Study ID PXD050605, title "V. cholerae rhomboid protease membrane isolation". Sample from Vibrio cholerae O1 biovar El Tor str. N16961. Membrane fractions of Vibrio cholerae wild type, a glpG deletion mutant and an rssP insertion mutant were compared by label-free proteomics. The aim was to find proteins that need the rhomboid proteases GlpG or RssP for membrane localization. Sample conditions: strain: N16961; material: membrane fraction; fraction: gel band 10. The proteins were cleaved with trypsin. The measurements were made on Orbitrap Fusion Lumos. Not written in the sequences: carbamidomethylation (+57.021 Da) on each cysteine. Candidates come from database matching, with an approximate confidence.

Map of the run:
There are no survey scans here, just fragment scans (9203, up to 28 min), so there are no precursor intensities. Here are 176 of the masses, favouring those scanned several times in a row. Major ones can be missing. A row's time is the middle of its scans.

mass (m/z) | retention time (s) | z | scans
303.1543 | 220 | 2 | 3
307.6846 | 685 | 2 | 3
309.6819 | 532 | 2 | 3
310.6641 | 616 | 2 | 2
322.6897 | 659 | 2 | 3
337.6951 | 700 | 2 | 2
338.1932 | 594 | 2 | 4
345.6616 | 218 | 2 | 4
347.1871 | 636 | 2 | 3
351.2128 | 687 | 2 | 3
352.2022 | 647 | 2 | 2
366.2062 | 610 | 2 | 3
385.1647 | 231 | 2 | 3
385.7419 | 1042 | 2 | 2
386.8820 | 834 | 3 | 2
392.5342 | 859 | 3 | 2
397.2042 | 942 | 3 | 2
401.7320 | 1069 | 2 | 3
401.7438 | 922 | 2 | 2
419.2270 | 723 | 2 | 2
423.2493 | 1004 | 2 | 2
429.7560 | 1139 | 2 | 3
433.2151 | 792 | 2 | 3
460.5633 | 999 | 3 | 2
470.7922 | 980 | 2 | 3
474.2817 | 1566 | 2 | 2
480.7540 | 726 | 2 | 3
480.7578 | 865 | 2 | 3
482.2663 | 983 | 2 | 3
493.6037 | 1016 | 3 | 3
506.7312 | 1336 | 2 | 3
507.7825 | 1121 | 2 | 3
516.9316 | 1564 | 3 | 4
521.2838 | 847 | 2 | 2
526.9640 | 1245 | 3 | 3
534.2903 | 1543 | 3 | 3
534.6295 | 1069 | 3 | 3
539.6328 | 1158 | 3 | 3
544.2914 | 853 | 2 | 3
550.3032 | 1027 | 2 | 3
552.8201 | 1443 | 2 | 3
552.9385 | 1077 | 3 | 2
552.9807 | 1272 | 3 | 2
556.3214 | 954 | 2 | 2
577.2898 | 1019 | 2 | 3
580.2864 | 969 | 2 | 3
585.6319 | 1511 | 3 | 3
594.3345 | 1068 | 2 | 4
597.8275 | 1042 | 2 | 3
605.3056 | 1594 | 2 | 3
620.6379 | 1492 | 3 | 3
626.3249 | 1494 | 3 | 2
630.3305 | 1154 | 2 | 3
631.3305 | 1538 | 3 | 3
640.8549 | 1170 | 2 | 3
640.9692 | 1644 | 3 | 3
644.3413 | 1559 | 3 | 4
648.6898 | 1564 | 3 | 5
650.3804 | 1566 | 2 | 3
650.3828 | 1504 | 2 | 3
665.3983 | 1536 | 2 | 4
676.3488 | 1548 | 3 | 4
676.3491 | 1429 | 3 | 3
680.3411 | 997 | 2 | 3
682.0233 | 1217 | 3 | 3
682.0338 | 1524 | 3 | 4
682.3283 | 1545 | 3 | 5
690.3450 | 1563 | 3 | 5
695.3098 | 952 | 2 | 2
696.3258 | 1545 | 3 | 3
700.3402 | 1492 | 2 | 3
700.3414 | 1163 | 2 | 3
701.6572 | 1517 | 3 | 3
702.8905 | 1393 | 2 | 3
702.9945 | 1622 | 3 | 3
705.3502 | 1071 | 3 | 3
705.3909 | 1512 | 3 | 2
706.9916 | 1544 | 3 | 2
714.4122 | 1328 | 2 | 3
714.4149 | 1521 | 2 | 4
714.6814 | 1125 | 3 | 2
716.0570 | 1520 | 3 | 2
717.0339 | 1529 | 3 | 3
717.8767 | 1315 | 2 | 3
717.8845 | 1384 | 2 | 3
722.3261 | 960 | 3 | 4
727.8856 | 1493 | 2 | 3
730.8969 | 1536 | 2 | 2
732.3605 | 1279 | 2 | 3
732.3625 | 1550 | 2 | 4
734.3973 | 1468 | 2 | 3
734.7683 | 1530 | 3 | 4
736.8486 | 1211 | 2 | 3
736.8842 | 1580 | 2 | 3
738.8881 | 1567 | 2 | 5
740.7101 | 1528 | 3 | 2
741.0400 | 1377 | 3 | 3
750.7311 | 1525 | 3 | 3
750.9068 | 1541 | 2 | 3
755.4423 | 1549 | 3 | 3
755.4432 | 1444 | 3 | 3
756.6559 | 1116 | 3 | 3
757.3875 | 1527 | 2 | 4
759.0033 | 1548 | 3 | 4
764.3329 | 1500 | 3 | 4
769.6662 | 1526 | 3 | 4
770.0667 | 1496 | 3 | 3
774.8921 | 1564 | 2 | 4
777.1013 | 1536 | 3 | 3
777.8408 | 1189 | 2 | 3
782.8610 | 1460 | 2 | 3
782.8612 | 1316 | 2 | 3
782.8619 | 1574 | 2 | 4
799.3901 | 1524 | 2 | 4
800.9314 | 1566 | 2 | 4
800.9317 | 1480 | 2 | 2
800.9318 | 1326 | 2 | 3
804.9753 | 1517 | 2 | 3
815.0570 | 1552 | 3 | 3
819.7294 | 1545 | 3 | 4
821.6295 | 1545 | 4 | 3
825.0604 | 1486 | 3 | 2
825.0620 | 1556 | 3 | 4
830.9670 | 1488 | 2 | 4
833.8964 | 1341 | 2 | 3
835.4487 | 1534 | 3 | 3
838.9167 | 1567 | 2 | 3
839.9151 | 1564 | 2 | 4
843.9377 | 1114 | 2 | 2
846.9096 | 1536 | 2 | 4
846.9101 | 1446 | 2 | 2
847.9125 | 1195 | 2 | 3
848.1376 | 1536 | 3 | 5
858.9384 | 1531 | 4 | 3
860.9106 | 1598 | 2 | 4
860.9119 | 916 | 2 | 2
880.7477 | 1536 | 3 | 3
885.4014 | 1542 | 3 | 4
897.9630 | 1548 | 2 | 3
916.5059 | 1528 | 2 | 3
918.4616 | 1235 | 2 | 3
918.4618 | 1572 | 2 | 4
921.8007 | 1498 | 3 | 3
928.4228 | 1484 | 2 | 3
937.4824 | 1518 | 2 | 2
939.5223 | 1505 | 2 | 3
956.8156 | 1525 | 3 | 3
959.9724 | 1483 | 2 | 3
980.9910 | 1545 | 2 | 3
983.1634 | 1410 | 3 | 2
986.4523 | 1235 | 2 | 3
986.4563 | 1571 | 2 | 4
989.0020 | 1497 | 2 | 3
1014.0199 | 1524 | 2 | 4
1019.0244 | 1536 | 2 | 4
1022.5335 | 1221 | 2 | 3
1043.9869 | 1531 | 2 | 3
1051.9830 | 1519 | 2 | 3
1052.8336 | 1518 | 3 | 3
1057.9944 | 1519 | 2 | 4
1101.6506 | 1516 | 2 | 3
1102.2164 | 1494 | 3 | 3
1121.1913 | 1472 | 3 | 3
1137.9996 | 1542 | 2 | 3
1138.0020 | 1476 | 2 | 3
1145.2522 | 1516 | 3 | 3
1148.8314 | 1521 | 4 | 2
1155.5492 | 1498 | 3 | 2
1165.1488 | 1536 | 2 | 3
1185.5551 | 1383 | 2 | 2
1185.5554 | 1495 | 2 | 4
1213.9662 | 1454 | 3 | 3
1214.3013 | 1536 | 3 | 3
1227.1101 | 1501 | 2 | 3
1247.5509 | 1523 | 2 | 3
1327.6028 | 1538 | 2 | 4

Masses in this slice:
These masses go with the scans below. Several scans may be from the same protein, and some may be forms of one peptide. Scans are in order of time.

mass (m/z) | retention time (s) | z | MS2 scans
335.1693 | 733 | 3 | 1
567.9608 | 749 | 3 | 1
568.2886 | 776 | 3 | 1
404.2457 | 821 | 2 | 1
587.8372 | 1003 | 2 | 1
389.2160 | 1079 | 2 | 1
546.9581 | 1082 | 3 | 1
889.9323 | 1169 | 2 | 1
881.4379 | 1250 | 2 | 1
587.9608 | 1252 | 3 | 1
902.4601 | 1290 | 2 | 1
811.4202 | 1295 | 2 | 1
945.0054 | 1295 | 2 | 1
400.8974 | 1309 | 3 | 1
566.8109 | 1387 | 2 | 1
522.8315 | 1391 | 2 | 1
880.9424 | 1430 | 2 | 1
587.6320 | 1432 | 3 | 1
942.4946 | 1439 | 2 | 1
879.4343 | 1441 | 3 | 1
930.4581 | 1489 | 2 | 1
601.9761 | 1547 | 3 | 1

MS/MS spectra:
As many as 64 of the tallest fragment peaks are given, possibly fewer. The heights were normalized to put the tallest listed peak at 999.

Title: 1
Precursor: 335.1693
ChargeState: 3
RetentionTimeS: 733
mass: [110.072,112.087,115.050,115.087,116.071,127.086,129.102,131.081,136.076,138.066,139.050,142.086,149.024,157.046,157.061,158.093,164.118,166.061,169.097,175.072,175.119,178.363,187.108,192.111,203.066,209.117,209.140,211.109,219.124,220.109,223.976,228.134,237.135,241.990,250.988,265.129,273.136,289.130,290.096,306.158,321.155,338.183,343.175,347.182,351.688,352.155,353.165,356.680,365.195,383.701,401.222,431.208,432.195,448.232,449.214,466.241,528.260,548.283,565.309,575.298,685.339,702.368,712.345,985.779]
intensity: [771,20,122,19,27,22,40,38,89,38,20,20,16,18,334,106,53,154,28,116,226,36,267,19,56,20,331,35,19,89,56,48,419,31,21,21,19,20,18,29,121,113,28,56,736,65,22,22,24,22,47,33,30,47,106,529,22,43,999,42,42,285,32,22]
Interpreted peaks: y4 at 565.309 | Imm-H at 110.072 | y5^2+ at 351.688 | y3 at 466.241 | int(VH) at 237.135 | int(VH-CO) at 209.140 | y5 at 702.368 | y1 at 175.119 | y2-NH3 at 321.155 | a2 at 175.072 | y2 at 338.183 | y1-NH3 at 158.093 | y3-NH3 at 449.214 | Imm-Y at 136.076 | b2 at 203.066 | int(VQ) at 228.134 | y6^2+ at 401.222 | y3-H2O at 448.232 | y4-NH3 at 548.283 | y5-NH3 at 685.339 | y7^3+ at 306.158 | y5-NH3^2+ at 343.175 | int(HVQ) at 365.195 | int(HVQY) at 528.260 | Imm-R-NH3 at 112.087
First choice: SDVHVQYR (confidence 0.99)
Protein: Lipoprotein (VC_1895, Q9KQV3)

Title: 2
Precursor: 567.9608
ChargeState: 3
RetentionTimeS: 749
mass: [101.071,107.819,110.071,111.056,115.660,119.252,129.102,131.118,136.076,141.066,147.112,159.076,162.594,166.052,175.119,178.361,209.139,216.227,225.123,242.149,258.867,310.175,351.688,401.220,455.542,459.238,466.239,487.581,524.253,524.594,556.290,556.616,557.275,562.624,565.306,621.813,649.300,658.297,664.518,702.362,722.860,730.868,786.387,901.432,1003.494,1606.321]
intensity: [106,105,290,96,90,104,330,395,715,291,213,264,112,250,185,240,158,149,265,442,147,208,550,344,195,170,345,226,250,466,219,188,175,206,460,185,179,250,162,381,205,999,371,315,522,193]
Relative to scan 1, this peptide measures about 698.37 Da heavier. Recurring here: scan 1's y1, y3, y4, y5, y5^2+ and y6^2+. Moved by the same mass: that scan's b2 to 901.432 (b8 here).
Interpreted peaks: y12^2+ at 730.868 | Imm-Y at 136.076 | y5^2+ at 351.688 | y8 at 1003.494 | y4 at 565.306 | b2 at 242.149 | y5 at 702.362 | y13-NH3^2+ at 786.387 | y3 at 466.239 | y6^2+ at 401.220 | b8 at 901.432 | Imm-H at 110.071 | b2-NH3 at 225.123 | y12^3+ at 487.581 | y1 at 175.119 | y10-NH3^2+ at 621.813 | Imm-Q at 101.071
First choice: LQSNQKSDVHVQYR (confidence 0.99)
Protein: Lipoprotein (VC_1895, Q9KQV3)

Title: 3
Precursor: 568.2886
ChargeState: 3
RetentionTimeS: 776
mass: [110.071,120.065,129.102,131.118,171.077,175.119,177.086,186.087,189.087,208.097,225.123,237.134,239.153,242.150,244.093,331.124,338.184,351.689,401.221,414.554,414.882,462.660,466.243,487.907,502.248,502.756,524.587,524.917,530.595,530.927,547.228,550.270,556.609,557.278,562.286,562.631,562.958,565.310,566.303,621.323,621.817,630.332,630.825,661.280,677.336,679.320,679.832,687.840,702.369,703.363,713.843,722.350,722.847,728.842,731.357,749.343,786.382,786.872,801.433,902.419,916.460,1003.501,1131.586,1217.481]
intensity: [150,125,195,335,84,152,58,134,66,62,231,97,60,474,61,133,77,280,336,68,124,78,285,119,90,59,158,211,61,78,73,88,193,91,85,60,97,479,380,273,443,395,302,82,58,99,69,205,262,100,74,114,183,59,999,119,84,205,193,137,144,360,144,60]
Against scan 2, the neutral mass is about 0.98 Da heavier. Shared peaks include scan 2's b2, y1, y3, y4, y5, y5^2+, y6^2+ and y8. Moved by the same mass, divided by the ion's charge: that scan's b8 to 902.419, y12^2+ to 731.357, y12^3+ to 487.907.
Interpreted peaks: y12^2+ at 731.357 | y4 at 565.310 | b2 at 242.150 | y10-NH3^2+ at 621.817 | y10^2+ at 630.332 | y9^2+ at 566.303 | y8 at 1003.501 | y6^2+ at 401.221 | y3 at 466.243 | y5^2+ at 351.689 | y10-H2O^2+ at 621.323 | y5 at 702.369 | b2-NH3 at 225.123 | y11^2+ at 687.840 | y13-NH3^2+ at 786.872 | y6 at 801.433 | y12-NH3^2+ at 722.847 | y1 at 175.119 | Imm-H at 110.071 | y7 at 916.460 | y9 at 1131.586 | b8 at 902.419 | int(QSN(deam)) at 331.124 | y12^3+ at 487.907 | y12-H2O^2+ at 722.350 | y11-NH3^2+ at 679.320 | int(VH) at 237.134 | y8^2+ at 502.248 | p-H2O^3+ at 562.286 | y13-H2O^2+ at 786.382 | y13^3+ 13C at 530.927 | y2 at 338.184 | y13^3+ at 530.595 | int(N(deam)Q) at 244.093
First choice: LQSN(deam)QKSDVHVQYR (confidence 0.80); alternatively LQSNQ(deam)KSDVHVQYR (confidence 0.20)
Too few site-determining ions to place the modification firmly.
Protein: Lipoprotein (VC_1895, Q9KQV3)

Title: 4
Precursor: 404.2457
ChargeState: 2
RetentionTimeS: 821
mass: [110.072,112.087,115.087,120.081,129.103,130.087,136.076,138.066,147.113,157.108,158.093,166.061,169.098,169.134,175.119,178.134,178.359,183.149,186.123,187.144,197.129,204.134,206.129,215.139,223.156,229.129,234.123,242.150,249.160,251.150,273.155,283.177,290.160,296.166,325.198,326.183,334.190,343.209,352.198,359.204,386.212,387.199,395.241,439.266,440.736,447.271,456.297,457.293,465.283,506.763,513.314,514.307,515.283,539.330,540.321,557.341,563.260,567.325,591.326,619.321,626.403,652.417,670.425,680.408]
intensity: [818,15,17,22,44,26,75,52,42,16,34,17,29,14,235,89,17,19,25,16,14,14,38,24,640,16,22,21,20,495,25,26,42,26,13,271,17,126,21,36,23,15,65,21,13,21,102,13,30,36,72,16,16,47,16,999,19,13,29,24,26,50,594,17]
Interpreted peaks: y5 at 557.341 | Imm-H at 110.072 | a2 at 223.156 | y6 at 670.425 | b2 at 251.150 | y3-NH3 at 326.183 | y1 at 175.119 | y3 at 343.209 | y4 at 456.297 | p-H2O^2+ at 395.241 | y6-H2O at 652.417 | y5-H2O at 539.330 | y1-NH3 at 158.093 | b4 at 465.283 | int(PA) at 169.098 | int(LT) at 215.139 | y4-NH3 at 439.266 | b3 at 352.198 | b4-H2O at 447.271 | b3-H2O at 334.190 | int(LT-CO) at 187.144 | y1-H2O at 157.108 | y2-NH3 at 229.129 | Imm-R-NH3 at 112.087 | int(LT-H2O) at 197.129 | y3-H2O at 325.198
First choice: HLTLPAR (confidence 0.99)
Protein: SpoOM-related protein (VC_0039, Q9KVV0)

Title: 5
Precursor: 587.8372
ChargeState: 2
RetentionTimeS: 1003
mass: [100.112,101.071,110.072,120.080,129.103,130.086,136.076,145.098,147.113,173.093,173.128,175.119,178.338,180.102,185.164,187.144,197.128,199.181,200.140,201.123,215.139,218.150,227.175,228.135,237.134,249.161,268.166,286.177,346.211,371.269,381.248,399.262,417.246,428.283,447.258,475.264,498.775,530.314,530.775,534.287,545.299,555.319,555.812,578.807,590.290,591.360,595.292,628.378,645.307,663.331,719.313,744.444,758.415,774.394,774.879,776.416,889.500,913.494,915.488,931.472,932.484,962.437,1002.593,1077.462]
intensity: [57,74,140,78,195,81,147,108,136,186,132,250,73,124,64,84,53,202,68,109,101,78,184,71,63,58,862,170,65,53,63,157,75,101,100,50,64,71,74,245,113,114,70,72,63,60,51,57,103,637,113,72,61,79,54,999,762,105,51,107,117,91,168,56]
Interpreted peaks: y7 at 776.416 | b3-H2O at 268.166 | y8 at 889.500 | y6 at 663.331 | y5 at 534.287 | int(IL-CO) at 199.181 | y1-H2O at 129.103 | b2 at 173.093 | int(IL) at 227.175 | b3 at 286.177 | y9 at 1002.593 | b4 at 399.262 | y1 at 147.113 | y2-NH3 at 201.123 | a2 at 145.098 | int(TI) at 215.139 | y4 at 447.258 | int(TI-CO) at 187.144 | y1-NH3 at 130.086 | y2 at 218.150 | Imm-Q at 101.071 | y2-H2O at 200.140 | y3 at 346.211 | b4-H2O at 381.248 | a4 at 371.269 | int(TI-H2O) at 197.128
First choice: ATILIESTQAK (confidence 0.99)
Protein: non-specific protein-tyrosine kinase (VC_0937, Q9KTG5)
Probably co-isolated: VDGWEDAASAR, 2+, precursor 588.77. Ions: y1 at 175.119 | y5 at 475.264 | y6 at 590.290 | y9 at 962.437 | y10 at 1077.462

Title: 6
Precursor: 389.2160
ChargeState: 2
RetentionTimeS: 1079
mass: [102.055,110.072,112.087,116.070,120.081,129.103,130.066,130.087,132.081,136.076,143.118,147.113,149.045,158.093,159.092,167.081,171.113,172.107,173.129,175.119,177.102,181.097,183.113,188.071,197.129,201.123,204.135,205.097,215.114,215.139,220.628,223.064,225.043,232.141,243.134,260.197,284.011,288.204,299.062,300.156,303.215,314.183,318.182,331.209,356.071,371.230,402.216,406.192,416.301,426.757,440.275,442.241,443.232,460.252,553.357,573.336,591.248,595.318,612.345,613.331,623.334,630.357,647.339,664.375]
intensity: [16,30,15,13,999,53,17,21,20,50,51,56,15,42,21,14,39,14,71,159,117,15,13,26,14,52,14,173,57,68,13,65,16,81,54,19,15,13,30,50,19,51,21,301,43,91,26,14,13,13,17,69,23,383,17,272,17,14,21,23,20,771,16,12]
Interpreted peaks: Imm-F at 120.081 | y6 at 630.357 | y4 at 460.252 | y3 at 331.209 | y5 at 573.336 | b2 at 205.097 | y1 at 175.119 | a2 at 177.102 | y2 at 232.141 | y4-H2O at 442.241 | int(LE-CO) at 215.139 | y2-NH3 at 215.114 | int(LE) at 243.134 | int(GL-CO) at 143.118 | y3-NH3 at 314.183 | int(GLE) at 300.156 | y1-NH3 at 158.093 | int(GL) at 171.113 | y6-NH3 at 613.331 | y6-H2O at 612.345 | b3 at 318.182 | Imm-E at 102.055 | Imm-R-NH3 at 112.087
First choice: FGLEVGR (confidence 0.99)
Protein: Lipoprotein (VC_1125, Q9KSY1)

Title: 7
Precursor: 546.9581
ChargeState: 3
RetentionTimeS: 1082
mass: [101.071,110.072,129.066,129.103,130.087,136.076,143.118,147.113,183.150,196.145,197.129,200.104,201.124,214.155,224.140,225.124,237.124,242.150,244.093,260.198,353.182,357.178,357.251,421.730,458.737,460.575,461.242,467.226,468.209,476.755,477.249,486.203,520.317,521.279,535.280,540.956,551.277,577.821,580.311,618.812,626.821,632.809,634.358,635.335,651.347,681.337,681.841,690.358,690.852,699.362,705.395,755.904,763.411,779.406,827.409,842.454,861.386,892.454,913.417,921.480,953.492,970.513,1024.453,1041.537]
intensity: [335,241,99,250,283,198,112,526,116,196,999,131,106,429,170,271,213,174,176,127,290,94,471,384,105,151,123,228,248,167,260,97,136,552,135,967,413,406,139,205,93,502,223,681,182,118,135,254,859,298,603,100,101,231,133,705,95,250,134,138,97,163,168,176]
Interpreted peaks: p-H2O^3+ at 540.956 | y12-NH3^2+ at 690.852 | y7 at 842.454 | y11^2+ at 635.335 | y6 at 705.395 | y9^2+ at 521.279 | y1 at 147.113 | b11-H2O^2+ at 632.809 | y3 at 357.251 | a2 at 214.155 | b10-H2O^2+ at 551.277 | y10^2+ at 577.821 | y7^2+ at 421.730 | a1 at 101.071 | y12^2+ at 699.362 | b3-NH3 at 353.182 | y1-NH3 at 130.087 | b2-NH3 at 225.124 | y8-NH3^2+ at 477.249 | y12-H2O^2+ at 690.358 | y1-H2O at 129.103 | b4-NH3 at 468.209 | Imm-H at 110.072 | b7-H2O at 779.406 | b4-H2O at 467.226 | y5 at 634.358 | Imm-Y at 136.076 | b6-H2O at 651.347 | int(QD) at 244.093 | b2 at 242.150 | b2-H2O at 224.140 | y8 at 970.513 | b5-H2O at 580.311 | y4 at 520.317 | b12-H2O^2+ 13C at 681.841 | int(AQ) at 200.104 | y2 at 260.198 | b12-H2O^2+ at 681.337 | b8-H2O^2+ at 458.737 | y13^2+ at 755.904 | y8-NH3 at 953.492 | int(LQD) at 357.178 | y11-NH3^2+ at 626.821
First choice: QLQDLAQHANYPIK (confidence 0.99)
Protein: Universal stress protein (VC_0076, Q9KVR3)

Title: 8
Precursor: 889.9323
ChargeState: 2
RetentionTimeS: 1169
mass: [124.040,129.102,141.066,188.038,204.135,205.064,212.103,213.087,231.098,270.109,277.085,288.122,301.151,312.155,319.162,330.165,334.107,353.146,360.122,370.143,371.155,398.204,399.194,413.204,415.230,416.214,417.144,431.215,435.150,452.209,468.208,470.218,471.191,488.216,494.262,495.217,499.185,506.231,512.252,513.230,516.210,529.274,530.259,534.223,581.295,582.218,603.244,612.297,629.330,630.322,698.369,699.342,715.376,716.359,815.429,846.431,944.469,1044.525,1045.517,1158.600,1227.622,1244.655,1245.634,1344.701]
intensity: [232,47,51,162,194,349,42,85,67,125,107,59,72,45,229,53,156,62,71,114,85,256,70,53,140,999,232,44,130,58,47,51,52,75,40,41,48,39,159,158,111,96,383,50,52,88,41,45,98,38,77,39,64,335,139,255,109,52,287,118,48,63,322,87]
Interpreted peaks: y4 at 416.214 | y5 at 530.259 | b2 at 205.064 | y7 at 716.359 | y12 at 1245.634 | y10 at 1045.517 | y4-H2O at 398.204 | b4-H2O at 417.144 | y3 at 319.162 | y2 at 204.135 | y5-NH3 at 513.230 | b3 at 334.107 | y8 at 815.429 | b4 at 435.150 | b3-CH4SO at 270.109 | y11 at 1158.600 | b5-H2O at 516.210 | y9 at 944.469 | int(M(ox)E) at 277.085 | y6 at 629.330 | y13 at 1344.701 | int(PN(deam)) at 213.087 | b4-CH4SO at 371.155 | y3-H2O at 301.151 | int(ET) at 231.098 | int(ETV) at 330.165 | b2-CH4SO at 141.066 | b5 at 534.223 | y12-H2O at 1227.622 | y1-H2O at 129.102 | int(ETV-H2O) at 312.155 | y6-NH3 at 612.297 | int(SLTE) at 431.215 | int(NP) at 212.103 | b6-H2O at 603.244 | a5 at 506.231
First choice: GM(ox)ETVSLTEVSVNPN(deam)GK (confidence 0.98)
Protein: Lipoprotein (VC_1895, Q9KQV3)

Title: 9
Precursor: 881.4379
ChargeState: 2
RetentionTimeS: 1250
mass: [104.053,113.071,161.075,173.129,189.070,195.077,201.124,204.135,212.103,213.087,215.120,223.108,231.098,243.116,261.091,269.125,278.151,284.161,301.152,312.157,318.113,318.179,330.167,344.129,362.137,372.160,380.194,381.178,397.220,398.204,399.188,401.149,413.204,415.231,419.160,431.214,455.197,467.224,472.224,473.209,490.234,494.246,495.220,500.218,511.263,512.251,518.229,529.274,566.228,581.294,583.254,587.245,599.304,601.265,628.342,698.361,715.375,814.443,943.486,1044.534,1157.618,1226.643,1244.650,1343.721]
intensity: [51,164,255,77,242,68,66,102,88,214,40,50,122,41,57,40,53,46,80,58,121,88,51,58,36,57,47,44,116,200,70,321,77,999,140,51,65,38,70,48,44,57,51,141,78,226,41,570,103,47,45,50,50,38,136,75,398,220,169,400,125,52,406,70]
Interpreted peaks: y4 at 415.231 | y5 at 529.274 | y12 at 1244.650 | y10 at 1044.534 | y7 at 715.375 | b4-H2O at 401.149 | a2 at 161.075 | b2 at 189.070 | y5-NH3 at 512.251 | y8 at 814.443 | int(ET-H2O) at 213.087 | y4-NH3 at 398.204 | y9 at 943.486 | b5-H2O at 500.218 | b4 at 419.160 | y6 at 628.342 | y11 at 1157.618 | int(ET) at 231.098 | b3 at 318.113 | y4-H2O at 397.220 | y2 at 204.135 | int(NP) at 212.103 | y3 at 318.179 | y3-NH3 at 301.152 | int(TV-CO) at 173.129 | y13 at 1343.721 | int(TV) at 201.124 | int(ETV-H2O) at 312.157 | int(MET-H2O) at 344.129 | int(ME) at 261.091 | y12-H2O at 1226.643 | Imm-M at 104.053 | int(ETV) at 330.167 | int(SLTE) at 431.214 | b6-H2O at 587.245 | a5 at 490.234 | b5 at 518.229 | int(PNG) at 269.125 | int(MET) at 362.137
First choice: GMETVSLTEVSVNPNGK (confidence 0.99)
Protein: Lipoprotein (VC_1895, Q9KQV3)

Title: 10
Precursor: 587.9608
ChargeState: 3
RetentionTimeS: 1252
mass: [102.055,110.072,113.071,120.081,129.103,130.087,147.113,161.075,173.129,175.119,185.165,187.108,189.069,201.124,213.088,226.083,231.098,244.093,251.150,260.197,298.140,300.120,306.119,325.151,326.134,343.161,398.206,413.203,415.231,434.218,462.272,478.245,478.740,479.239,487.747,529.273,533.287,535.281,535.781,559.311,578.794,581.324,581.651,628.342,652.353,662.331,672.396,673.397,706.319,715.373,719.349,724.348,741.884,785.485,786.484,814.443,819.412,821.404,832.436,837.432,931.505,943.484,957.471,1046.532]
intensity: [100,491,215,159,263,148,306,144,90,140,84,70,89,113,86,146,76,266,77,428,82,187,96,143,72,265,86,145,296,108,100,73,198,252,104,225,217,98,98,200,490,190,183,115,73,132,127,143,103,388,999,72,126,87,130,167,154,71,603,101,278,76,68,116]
Same neutral mass as scan 9, at another charge and at about the same time. Recurring here: that scan's b2, y4, y5, y6, y7, y8 and y9.
Interpreted peaks: y7 at 715.373 | y1 at 147.113 | y4 at 415.231 | y1-H2O at 129.103 | y5 at 529.273 | y8 at 814.443 | y1-NH3 at 130.087 | a2 at 161.075 | y6 at 628.342 | Imm-E at 102.055 | b2 at 189.069 | y4-NH3 at 398.206 | y9 at 943.484 | y2-NH3 at 187.108
First choice: GMETVSLTEVSVNPNGK (confidence 0.99)
Protein: Lipoprotein (VC_1895, Q9KQV3)

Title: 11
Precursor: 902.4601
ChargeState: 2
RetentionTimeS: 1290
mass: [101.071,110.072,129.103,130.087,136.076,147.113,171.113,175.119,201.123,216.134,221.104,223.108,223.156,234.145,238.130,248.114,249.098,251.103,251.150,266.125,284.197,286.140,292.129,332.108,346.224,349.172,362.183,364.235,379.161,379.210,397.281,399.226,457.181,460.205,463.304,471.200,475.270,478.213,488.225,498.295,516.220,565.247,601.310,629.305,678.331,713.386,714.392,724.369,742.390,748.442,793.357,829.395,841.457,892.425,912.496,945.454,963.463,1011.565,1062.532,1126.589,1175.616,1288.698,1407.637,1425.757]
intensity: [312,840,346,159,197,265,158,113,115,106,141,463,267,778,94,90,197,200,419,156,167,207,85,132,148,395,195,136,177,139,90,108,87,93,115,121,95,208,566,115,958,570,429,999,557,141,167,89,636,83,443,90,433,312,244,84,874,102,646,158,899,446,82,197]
Interpreted peaks: b5 at 629.305 | b4 at 516.220 | y11 at 1175.616 | y9 at 963.463 | Imm-H at 110.072 | y2 at 234.145 | y10 at 1062.532 | b6 at 742.390 | y5 at 565.247 | a4 at 488.225 | y6 at 678.331 | a2 at 223.108 | y12 at 1288.698 | y7 at 793.357 | b7 at 841.457 | a5 at 601.310 | int(HL) at 251.150 | y3 at 349.172 | y1-H2O at 129.103 | y8 at 892.425 | Imm-Q at 101.071 | int(HL-CO) at 223.156 | y1 at 147.113 | b8 at 912.496 | y4 at 478.213 | int(AVD) at 286.140 | b2 at 251.103 | Imm-Y at 136.076 | y13 at 1425.757 | b3 at 379.161 | a6 at 714.392 | int(LVA) at 284.197 | y1-NH3 at 130.087 | int(VA) at 171.113 | b10 at 1126.589 | int(QH) at 266.125 | y13^2+ at 713.386 | int(QHL) at 379.210 | int(HLL) at 364.235 | int(SED) at 332.108 | int(LS) at 201.123 | int(HLLV) at 463.304 | int(AVDL) at 399.226 | y2-H2O at 216.134 | b9 at 1011.565 | int(QH-CO) at 238.130 | y4-H2O at 460.205 | int(LLVA) at 397.281 | int(YQ) at 292.129 | y9-H2O at 945.454
First choice: SYQHLLVAVDLSEDSK (confidence 0.99)
Protein: Universal stress protein (VC_0076, Q9KVR3)

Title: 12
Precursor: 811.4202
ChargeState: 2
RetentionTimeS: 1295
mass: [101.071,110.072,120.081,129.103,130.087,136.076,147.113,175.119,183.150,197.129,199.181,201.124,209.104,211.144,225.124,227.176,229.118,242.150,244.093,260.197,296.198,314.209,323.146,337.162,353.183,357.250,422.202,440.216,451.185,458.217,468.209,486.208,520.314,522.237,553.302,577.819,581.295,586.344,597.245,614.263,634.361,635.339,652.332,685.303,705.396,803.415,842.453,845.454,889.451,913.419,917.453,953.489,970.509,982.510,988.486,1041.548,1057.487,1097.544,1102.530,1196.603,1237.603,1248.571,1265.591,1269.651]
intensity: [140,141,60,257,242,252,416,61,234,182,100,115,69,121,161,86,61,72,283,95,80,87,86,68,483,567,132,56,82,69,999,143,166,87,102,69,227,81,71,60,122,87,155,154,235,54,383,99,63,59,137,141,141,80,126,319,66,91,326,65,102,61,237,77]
Against scan 7, this peptide measures about 17.03 Da lighter. The peaks in common include that scan's y3, y4, y5, y6, y7, y8, y10^2+ and y11^2+. Shifted by that mass: that scan's b2 to 225.124.
Interpreted peaks: b4 at 468.209 | y3 at 357.250 | b3 at 353.183 | y1 at 147.113 | y7 at 842.453 | b10 at 1102.530 | y9 at 1041.548 | int(QD) at 244.093 | y1-H2O at 129.103 | Imm-Y at 136.076 | y1-NH3 at 130.087 | b11 at 1265.591 | y6 at 705.396 | int(PI-CO) at 183.150 | b5 at 581.295 | a2 at 197.129 | y4 at 520.314 | b2 at 225.124 | b6 at 652.332 | int(HANY) at 486.208 | Imm-H at 110.072 | y8-NH3 at 953.489 | y8 at 970.509 | Imm-Q at 101.071 | b8 at 917.453 | b9 at 988.486 | y5 at 634.361 | int(PI) at 211.144 | int(DL-CO) at 201.124 | a5 at 553.302 | a11 at 1237.603 | y2 at 260.197 | y11^2+ at 635.339 | int(HAN) at 323.146 | b4-NH3 at 451.185 | y11 at 1269.651 | int(LQ) at 242.150 | int(HA) at 209.104 | y10^2+ at 577.819 | int(AQH) at 337.162 | a8 at 889.451 | int(DL) at 229.118 | b11-NH3 at 1248.571 | a4 at 440.216
First choice: (pyro)-QLQDLAQHANYPIK (confidence 0.99)
Protein: Universal stress protein (VC_0076, Q9KVR3)
Probably co-isolated: LLSIVDHATSPWGVK, 2+, precursor 811.95. Ions: b2 at 227.176 | b3 at 314.209 | y8 at 845.454 | y9 at 982.510 | y10 at 1097.544 | y11 at 1196.603

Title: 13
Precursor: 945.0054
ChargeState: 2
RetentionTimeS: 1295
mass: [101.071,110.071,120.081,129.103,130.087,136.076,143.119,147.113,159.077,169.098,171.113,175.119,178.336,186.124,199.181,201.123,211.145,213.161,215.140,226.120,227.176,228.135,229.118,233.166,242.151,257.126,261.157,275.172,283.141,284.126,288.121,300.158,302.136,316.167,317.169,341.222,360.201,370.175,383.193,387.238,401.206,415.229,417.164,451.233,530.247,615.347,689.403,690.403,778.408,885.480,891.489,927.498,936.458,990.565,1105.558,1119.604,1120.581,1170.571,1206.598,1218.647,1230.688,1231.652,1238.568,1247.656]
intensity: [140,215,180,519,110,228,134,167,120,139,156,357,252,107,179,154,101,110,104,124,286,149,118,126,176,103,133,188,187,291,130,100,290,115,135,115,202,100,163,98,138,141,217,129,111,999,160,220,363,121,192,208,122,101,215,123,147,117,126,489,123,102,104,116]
Interpreted peaks: y6 at 615.347 | y1-H2O at 129.103 | y7 at 778.408 | b3-H2O at 284.126 | b3 at 302.136 | Imm-Y at 136.076 | y8 at 891.489 | int(PGQ) at 283.141 | y1 at 147.113 | b4-H2O at 383.193 | Imm-Q at 101.071 | b4 at 401.206 | y10 at 1119.604 | y11 at 1247.656 | y1-NH3 at 130.087 | y9 at 990.565 | int(PGQS) at 370.175
First choice: VDSVLQQEVLYPGQSVK (confidence 0.99)
Protein: SpoOM-related protein (VC_0039, Q9KVV0)

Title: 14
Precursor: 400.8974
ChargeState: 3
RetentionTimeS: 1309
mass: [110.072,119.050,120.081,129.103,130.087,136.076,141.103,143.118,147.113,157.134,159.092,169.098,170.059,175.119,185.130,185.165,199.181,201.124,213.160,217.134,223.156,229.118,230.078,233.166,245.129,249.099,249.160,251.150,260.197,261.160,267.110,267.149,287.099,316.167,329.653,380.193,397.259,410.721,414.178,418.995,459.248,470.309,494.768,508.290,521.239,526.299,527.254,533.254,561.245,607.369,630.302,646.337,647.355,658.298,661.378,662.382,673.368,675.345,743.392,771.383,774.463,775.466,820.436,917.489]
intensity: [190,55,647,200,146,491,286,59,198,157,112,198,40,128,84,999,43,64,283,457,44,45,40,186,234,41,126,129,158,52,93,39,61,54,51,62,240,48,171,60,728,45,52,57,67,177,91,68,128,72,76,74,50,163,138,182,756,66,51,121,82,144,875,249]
Interpreted peaks: a2 at 185.165 | y6 at 820.436 | y5 at 673.368 | y7^2+ at 459.248 | Imm-F at 120.081 | int(PF-CO) at 217.134 | int(AP-CO) at 141.103 | b2 at 213.160 | y7 at 917.489 | y3 at 397.259 | int(PF) at 245.129 | y1-H2O at 129.103 | int(AP) at 169.098 | y1 at 147.113 | Imm-H at 110.072 | y4 at 526.299 | int(FEH) at 414.178 | int(PFFEH) at 658.298 | y2 at 260.197 | int(IA-CO) at 157.134 | y1-NH3 at 130.087 | int(HL) at 251.150 | int(FFEH) at 561.245 | int(PFFEHL) at 771.383 | int(EH) at 267.110 | int(IA) at 185.130 | int(PFFE) at 521.239 | int(EHL) at 380.193 | y4-H2O at 508.290 | int(APF) at 316.167 | y8^2+ at 494.768 | y6^2+ at 410.721 | int(HL-CO) at 223.156 | int(EH-H2O) at 249.099
First choice: VIAPFFEHLK (confidence 0.99)
Protein: Bacteriocin production protein (VC_1003, Q9KTA0)

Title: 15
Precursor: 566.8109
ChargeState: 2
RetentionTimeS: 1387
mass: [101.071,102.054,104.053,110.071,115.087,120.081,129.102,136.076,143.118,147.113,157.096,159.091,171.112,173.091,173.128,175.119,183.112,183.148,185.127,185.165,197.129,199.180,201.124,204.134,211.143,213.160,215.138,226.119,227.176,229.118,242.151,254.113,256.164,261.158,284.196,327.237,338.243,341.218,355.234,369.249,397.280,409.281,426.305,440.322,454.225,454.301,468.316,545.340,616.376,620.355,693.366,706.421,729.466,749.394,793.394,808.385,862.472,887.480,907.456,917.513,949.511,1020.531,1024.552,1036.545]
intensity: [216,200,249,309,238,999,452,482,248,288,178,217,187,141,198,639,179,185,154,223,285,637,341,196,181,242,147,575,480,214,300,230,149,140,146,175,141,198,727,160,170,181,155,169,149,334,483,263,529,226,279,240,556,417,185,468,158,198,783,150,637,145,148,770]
Interpreted peaks: y1 at 175.119 | y7 at 729.466 | y6 at 616.376 | y5 at 545.340 | Imm-M at 104.053 | a2 at 101.071 | y9 at 917.513
First choice: GASGMLASLLGR (confidence 0.90)
Protein: SpoOM-related protein (VC_0039, Q9KVV0)

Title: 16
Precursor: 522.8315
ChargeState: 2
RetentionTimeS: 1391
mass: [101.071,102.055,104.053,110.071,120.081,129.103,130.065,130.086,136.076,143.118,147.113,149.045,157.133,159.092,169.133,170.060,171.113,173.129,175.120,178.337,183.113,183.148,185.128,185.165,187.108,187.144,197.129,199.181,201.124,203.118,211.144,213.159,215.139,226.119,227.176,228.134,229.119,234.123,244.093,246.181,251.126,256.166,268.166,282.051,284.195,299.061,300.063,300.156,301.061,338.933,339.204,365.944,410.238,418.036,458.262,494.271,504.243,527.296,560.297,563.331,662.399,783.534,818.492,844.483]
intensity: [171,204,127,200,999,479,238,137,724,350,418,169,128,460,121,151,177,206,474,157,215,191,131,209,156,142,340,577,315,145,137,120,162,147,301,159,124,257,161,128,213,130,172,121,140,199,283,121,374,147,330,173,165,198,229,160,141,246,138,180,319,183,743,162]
Interpreted peaks: Imm-F at 120.081 | y8 at 818.492 | a2 at 199.181 | y1 at 175.120 | y6 at 662.399 | b2 at 227.176 | y5 at 563.331 | b3 at 284.195 | int(GVV) at 256.166
First choice: ILGVVFGALR (confidence 0.98)
Protein: Bacteriocin production protein (VC_1003, Q9KTA0)

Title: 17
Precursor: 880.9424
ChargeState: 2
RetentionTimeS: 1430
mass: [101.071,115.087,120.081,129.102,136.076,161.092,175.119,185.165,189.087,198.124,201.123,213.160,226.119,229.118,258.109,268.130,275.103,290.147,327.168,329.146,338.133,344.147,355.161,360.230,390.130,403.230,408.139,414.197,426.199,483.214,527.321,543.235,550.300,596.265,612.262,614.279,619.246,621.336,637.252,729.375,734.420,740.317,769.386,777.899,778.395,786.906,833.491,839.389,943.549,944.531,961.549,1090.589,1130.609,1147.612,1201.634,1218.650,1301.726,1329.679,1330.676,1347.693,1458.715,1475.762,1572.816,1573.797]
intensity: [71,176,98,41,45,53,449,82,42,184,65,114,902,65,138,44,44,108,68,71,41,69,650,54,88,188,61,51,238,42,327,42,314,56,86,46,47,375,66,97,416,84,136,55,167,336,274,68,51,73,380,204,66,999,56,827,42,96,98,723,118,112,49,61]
Interpreted peaks: y10 at 1147.612 | int(PQ) at 226.119 | y11 at 1218.650 | y12 at 1347.693 | int(PQE) at 355.161 | y1 at 175.119 | y6 at 734.420 | y8 at 961.549 | y5 at 621.336 | y14^2+ at 786.906 | y4 at 550.300 | y7 at 833.491 | int(PQEA) at 426.199 | y9 at 1090.589 | y3 at 403.230 | int(PQ-CO) at 198.124 | y14-NH3^2+ at 778.395 | int(QE) at 258.109 | y13-NH3 at 1458.715 | int(VL) at 213.160 | y13 at 1475.762 | y2 at 290.147 | Imm-F at 120.081 | y12-NH3 at 1330.676 | y13-H2O^2+ at 729.375 | y12-H2O at 1329.679 | int(PQEAGE) at 612.262 | int(VL-CO) at 185.165 | Imm-Q at 101.071 | int(QEA) at 329.146 | int(LD) at 229.118 | int(LD-CO) at 201.123 | b6-H2O at 596.265 | y11-NH3 at 1201.634 | y14-H2O^2+ at 777.899 | a2 at 161.092 | b4 at 414.197 | y14 at 1572.816 | b6 at 614.279 | b3-H2O at 268.130 | b2 at 189.087
First choice: TSPQEAGEQVLAFLDR (confidence 0.99)
Protein: SpoOM-related protein (VC_0039, Q9KVV0)

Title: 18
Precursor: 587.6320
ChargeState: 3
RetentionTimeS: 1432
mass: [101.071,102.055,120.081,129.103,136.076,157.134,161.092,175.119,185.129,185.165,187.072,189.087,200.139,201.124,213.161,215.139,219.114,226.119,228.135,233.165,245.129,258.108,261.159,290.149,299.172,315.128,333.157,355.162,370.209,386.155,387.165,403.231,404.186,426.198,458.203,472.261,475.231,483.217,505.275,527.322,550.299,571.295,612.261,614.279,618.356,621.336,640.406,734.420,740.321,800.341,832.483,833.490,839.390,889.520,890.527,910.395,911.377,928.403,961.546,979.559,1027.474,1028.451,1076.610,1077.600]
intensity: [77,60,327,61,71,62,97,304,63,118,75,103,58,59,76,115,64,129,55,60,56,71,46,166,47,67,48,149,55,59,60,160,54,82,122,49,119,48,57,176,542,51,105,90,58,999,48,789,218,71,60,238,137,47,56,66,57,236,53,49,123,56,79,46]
Same neutral mass as scan 17, in a different charge state and at about the same time. The peaks in common include scan 17's y1, y2, y3, y4, y5, y6, y7 and y8.
Interpreted peaks: y5 at 621.336 | y6 at 734.420 | y4 at 550.299 | Imm-F at 120.081 | y1 at 175.119 | y7 at 833.490 | b9 at 928.403 | y2 at 290.149 | y3 at 403.231 | int(PQE) at 355.162 | int(PQ) at 226.119 | b10 at 1027.474 | int(VL-CO) at 185.165 | int(PQEAGE) at 612.261 | b2 at 189.087 | a2 at 161.092 | b6 at 614.279 | int(PQEA) at 426.198 | Imm-Q at 101.071 | int(VL) at 213.161 | int(GE) at 187.072 | int(QE) at 258.108 | b8 at 800.341 | int(GEQ) at 315.128 | b9-H2O at 910.395 | int(AF) at 219.114 | int(LA) at 185.129 | int(LA-CO) at 157.134 | Imm-E at 102.055 | int(FL-CO) at 233.165 | int(QV-CO) at 200.139 | b9-NH3 at 911.377 | int(QV) at 228.135 | y8 at 961.546 | int(PQEAG) at 483.217 | int(FL) at 261.159
First choice: TSPQEAGEQVLAFLDR (confidence 0.99)
Protein: SpoOM-related protein (VC_0039, Q9KVV0)

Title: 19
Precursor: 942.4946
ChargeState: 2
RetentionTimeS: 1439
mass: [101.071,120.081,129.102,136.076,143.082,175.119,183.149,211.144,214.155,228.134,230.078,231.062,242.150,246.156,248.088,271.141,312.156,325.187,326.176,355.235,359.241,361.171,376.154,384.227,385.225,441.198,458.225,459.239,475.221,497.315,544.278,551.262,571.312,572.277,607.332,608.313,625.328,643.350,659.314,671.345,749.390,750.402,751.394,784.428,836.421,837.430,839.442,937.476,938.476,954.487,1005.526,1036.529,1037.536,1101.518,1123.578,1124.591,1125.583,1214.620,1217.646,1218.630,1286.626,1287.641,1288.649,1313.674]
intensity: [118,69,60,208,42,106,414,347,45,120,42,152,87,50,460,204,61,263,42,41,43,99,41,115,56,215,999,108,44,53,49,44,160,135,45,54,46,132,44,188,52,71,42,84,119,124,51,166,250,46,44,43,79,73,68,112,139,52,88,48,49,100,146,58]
Interpreted peaks: y4 at 458.225 | y2 at 248.088 | int(PLN) at 325.187 | y4-NH3 at 441.198 | int(PVDM(ox)LV) at 671.345 | b9-NH3 at 937.476 | y5 at 571.312 | y2-NH3 at 231.062 | int(PVDM(ox)L) at 572.277 | b6 at 643.350 | a1 at 101.071 | y3 at 361.171 | b2 at 242.150 | b10 at 1101.518 | int(PVD) at 312.156 | b12 at 1313.674 | b11 at 1214.620 | b6-H2O at 625.328 | b9 at 954.487 | a2 at 214.155 | int(VDM(ox)L) at 475.221 | y2-H2O at 230.078 | int(DM(ox)L) at 376.154 | b3 at 355.235
First choice: QLINSSPVDM(ox)LVIPLND (confidence 0.98)
Protein: Universal stress protein (VC_0076, Q9KVR3)

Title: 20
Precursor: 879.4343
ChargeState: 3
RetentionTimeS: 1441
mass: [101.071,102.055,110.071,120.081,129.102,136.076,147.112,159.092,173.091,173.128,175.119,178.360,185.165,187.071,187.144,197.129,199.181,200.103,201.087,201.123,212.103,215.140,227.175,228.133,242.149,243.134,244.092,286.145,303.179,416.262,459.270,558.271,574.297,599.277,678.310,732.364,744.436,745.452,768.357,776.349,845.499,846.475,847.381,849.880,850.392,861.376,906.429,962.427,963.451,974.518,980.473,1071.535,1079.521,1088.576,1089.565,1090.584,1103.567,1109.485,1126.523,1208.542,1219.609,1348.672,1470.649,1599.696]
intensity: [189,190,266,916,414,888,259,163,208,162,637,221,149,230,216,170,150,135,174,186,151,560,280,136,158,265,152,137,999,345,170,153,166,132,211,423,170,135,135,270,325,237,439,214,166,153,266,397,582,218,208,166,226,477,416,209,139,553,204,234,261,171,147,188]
Interpreted peaks: y2 at 303.179 | Imm-F at 120.081 | y1 at 175.119 | a2 at 215.140 | y9 at 1109.485 | y7 at 847.381 | y6 at 732.364 | y8 at 962.427 | y15^2+ at 906.429 | b2 at 243.134 | y10 at 1208.542 | y14^2+ at 849.880 | y11^2+ at 678.310 | Imm-E at 102.055 | Imm-Q at 101.071 | y13 at 1599.696 | y12 at 1470.649 | b5 at 599.277
First choice: IENNQLILVEDFVFDDGEKDQR (confidence 0.99)
Protein: Lipoprotein (VC_1125, Q9KSY1)
Probably co-isolated: NANDGISIAQTAEGAMNETTNILQR, 3+, precursor 878.10. Ions: y3 at 416.262 | y6 at 744.436 | y9 at 1088.576 | y10 at 1219.609

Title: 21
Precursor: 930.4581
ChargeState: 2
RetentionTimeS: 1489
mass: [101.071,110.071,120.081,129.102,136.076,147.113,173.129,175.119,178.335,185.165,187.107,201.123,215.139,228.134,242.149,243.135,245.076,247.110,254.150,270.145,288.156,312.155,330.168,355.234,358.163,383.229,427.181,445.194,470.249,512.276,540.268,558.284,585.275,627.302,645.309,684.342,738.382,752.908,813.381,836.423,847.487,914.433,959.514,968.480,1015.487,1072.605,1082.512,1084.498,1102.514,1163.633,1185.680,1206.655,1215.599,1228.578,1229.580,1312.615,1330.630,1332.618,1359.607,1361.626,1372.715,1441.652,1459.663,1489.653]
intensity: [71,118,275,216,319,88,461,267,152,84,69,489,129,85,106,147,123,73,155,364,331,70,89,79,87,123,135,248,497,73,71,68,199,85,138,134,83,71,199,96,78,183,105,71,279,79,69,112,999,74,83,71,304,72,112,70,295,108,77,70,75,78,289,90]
Interpreted peaks: y10 at 1102.514 | y4 at 470.249 | b2 at 201.123 | a2 at 173.129 | b3-H2O at 270.145 | b3 at 288.156 | y11 at 1215.599 | y12 at 1330.630 | y13 at 1459.663 | y9 at 1015.487 | y1 at 175.119 | int(SIED) at 445.194 | y5 at 585.275 | y7 at 813.381 | y8 at 914.433 | int(IE) at 243.135 | b6 at 645.309 | y6 at 684.342 | int(IE-CO) at 215.139 | int(ED) at 245.076 | b4-H2O at 383.229 | Imm-H at 110.071 | y10-H2O at 1084.498 | int(SIE) at 330.168 | int(IED) at 358.163 | b6-H2O at 627.302 | y13-H2O at 1441.652 | b5-H2O at 512.276 | int(SIE-H2O) at 312.155 | y12-H2O at 1312.615
First choice: SLSIEDISTTEVDGHTR (confidence 0.90)
Protein: Lipoprotein (VC_1895, Q9KQV3)

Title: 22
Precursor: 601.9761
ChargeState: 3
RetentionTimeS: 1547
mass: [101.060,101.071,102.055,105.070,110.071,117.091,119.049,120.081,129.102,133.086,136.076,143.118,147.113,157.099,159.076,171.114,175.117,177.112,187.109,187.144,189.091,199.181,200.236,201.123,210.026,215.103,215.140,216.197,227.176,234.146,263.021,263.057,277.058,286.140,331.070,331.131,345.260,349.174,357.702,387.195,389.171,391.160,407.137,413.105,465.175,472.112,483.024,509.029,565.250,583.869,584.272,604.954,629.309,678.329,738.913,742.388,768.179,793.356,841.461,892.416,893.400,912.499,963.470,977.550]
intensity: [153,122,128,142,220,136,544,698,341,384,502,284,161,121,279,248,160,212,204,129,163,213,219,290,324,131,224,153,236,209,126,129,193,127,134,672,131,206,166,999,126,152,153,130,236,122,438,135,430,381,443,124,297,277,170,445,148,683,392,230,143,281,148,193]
The same neutral mass as scan 11, in a different charge state, but 4 min later. Shared peaks include scan 11's b8, y1, y2, y3, y5, y6, y7 and y9.
Interpreted peaks: y7 at 793.356 | Imm-Y at 136.076 | b6 at 742.388 | y5 at 565.250 | b7 at 841.461 | y1-H2O at 129.102 | b5 at 629.309 | b8 at 912.499 | y6 at 678.329 | Imm-H at 110.071 | y2 at 234.146 | y3 at 349.174 | y1 at 147.113 | y9 at 963.470 | Imm-E at 102.055 | int(AVD) at 286.140 | Imm-Q at 101.071
First choice: SYQHLLVAVDLSEDSK (confidence 0.99)
Protein: Universal stress protein (VC_0076, Q9KVR3)

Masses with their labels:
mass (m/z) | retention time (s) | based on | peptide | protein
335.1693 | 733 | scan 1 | SDVHVQYR | Lipoprotein (Q9KQV3)
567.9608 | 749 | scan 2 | LQSNQKSDVHVQYR | Lipoprotein (Q9KQV3)
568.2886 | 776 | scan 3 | LQSN(deam)QKSDVHVQYR (site uncertain) | Lipoprotein (Q9KQV3)
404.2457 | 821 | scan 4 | HLTLPAR | SpoOM-related protein (Q9KVV0)
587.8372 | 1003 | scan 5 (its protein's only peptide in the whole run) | ATILIESTQAK | non-specific protein-tyrosine kinase (Q9KTG5) (rests on one peptide)
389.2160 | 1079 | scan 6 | FGLEVGR | Lipoprotein (Q9KSY1)
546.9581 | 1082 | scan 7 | QLQDLAQHANYPIK | Universal stress protein (Q9KVR3)
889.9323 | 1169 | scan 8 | GM(ox)ETVSLTEVSVNPN(deam)GK | Lipoprotein (Q9KQV3)
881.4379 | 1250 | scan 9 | GMETVSLTEVSVNPNGK | Lipoprotein (Q9KQV3)
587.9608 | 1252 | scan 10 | GMETVSLTEVSVNPNGK | Lipoprotein (Q9KQV3)
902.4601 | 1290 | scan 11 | SYQHLLVAVDLSEDSK | Universal stress protein (Q9KVR3)
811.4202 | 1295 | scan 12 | (pyro)-QLQDLAQHANYPIK | Universal stress protein (Q9KVR3)
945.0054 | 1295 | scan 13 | VDSVLQQEVLYPGQSVK | SpoOM-related protein (Q9KVV0)
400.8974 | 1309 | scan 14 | VIAPFFEHLK | Bacteriocin production protein (Q9KTA0)
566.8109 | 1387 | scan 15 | GASGMLASLLGR | SpoOM-related protein (Q9KVV0)
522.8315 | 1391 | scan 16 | ILGVVFGALR | Bacteriocin production protein (Q9KTA0)
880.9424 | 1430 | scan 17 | TSPQEAGEQVLAFLDR | SpoOM-related protein (Q9KVV0)
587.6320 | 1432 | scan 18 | TSPQEAGEQVLAFLDR | SpoOM-related protein (Q9KVV0)
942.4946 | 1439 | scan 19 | QLINSSPVDM(ox)LVIPLND | Universal stress protein (Q9KVR3)
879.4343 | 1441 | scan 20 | IENNQLILVEDFVFDDGEKDQR | Lipoprotein (Q9KSY1)
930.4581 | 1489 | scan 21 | SLSIEDISTTEVDGHTR | Lipoprotein (Q9KQV3)
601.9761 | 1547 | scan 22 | SYQHLLVAVDLSEDSK | Universal stress protein (Q9KVR3)

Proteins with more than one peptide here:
- Scans 1, 2, 3, 8, 9, 10 and 21: 4 peptides of Lipoprotein (VC_1895, Q9KQV3). These scans cover residues 43-59, 64-77 and 102-118 of its 129 residues.
- Scans 4, 13, 15, 17 and 18: 4 peptides of SpoOM-related protein (VC_0039, Q9KVV0). These scans cover residues 35-51, 239-250 and 256-278 of its 280 residues.
- Scans 6 and 20: 2 peptides of Lipoprotein (VC_1125, Q9KSY1). These scans cover residues 67-88 and 160-166 of its 175 residues.
- Scans 7, 11, 12, 19 and 22: 3 peptides of Universal stress protein (VC_0076, Q9KVR3). These scans cover residues 2-17, 69-82 and 125-141 of its 141 residues.
- Scans 14 and 16: 2 peptides of Bacteriocin production protein (VC_1003, Q9KTA0). These scans cover residues 99-108 and 144-153 of its 163 residues.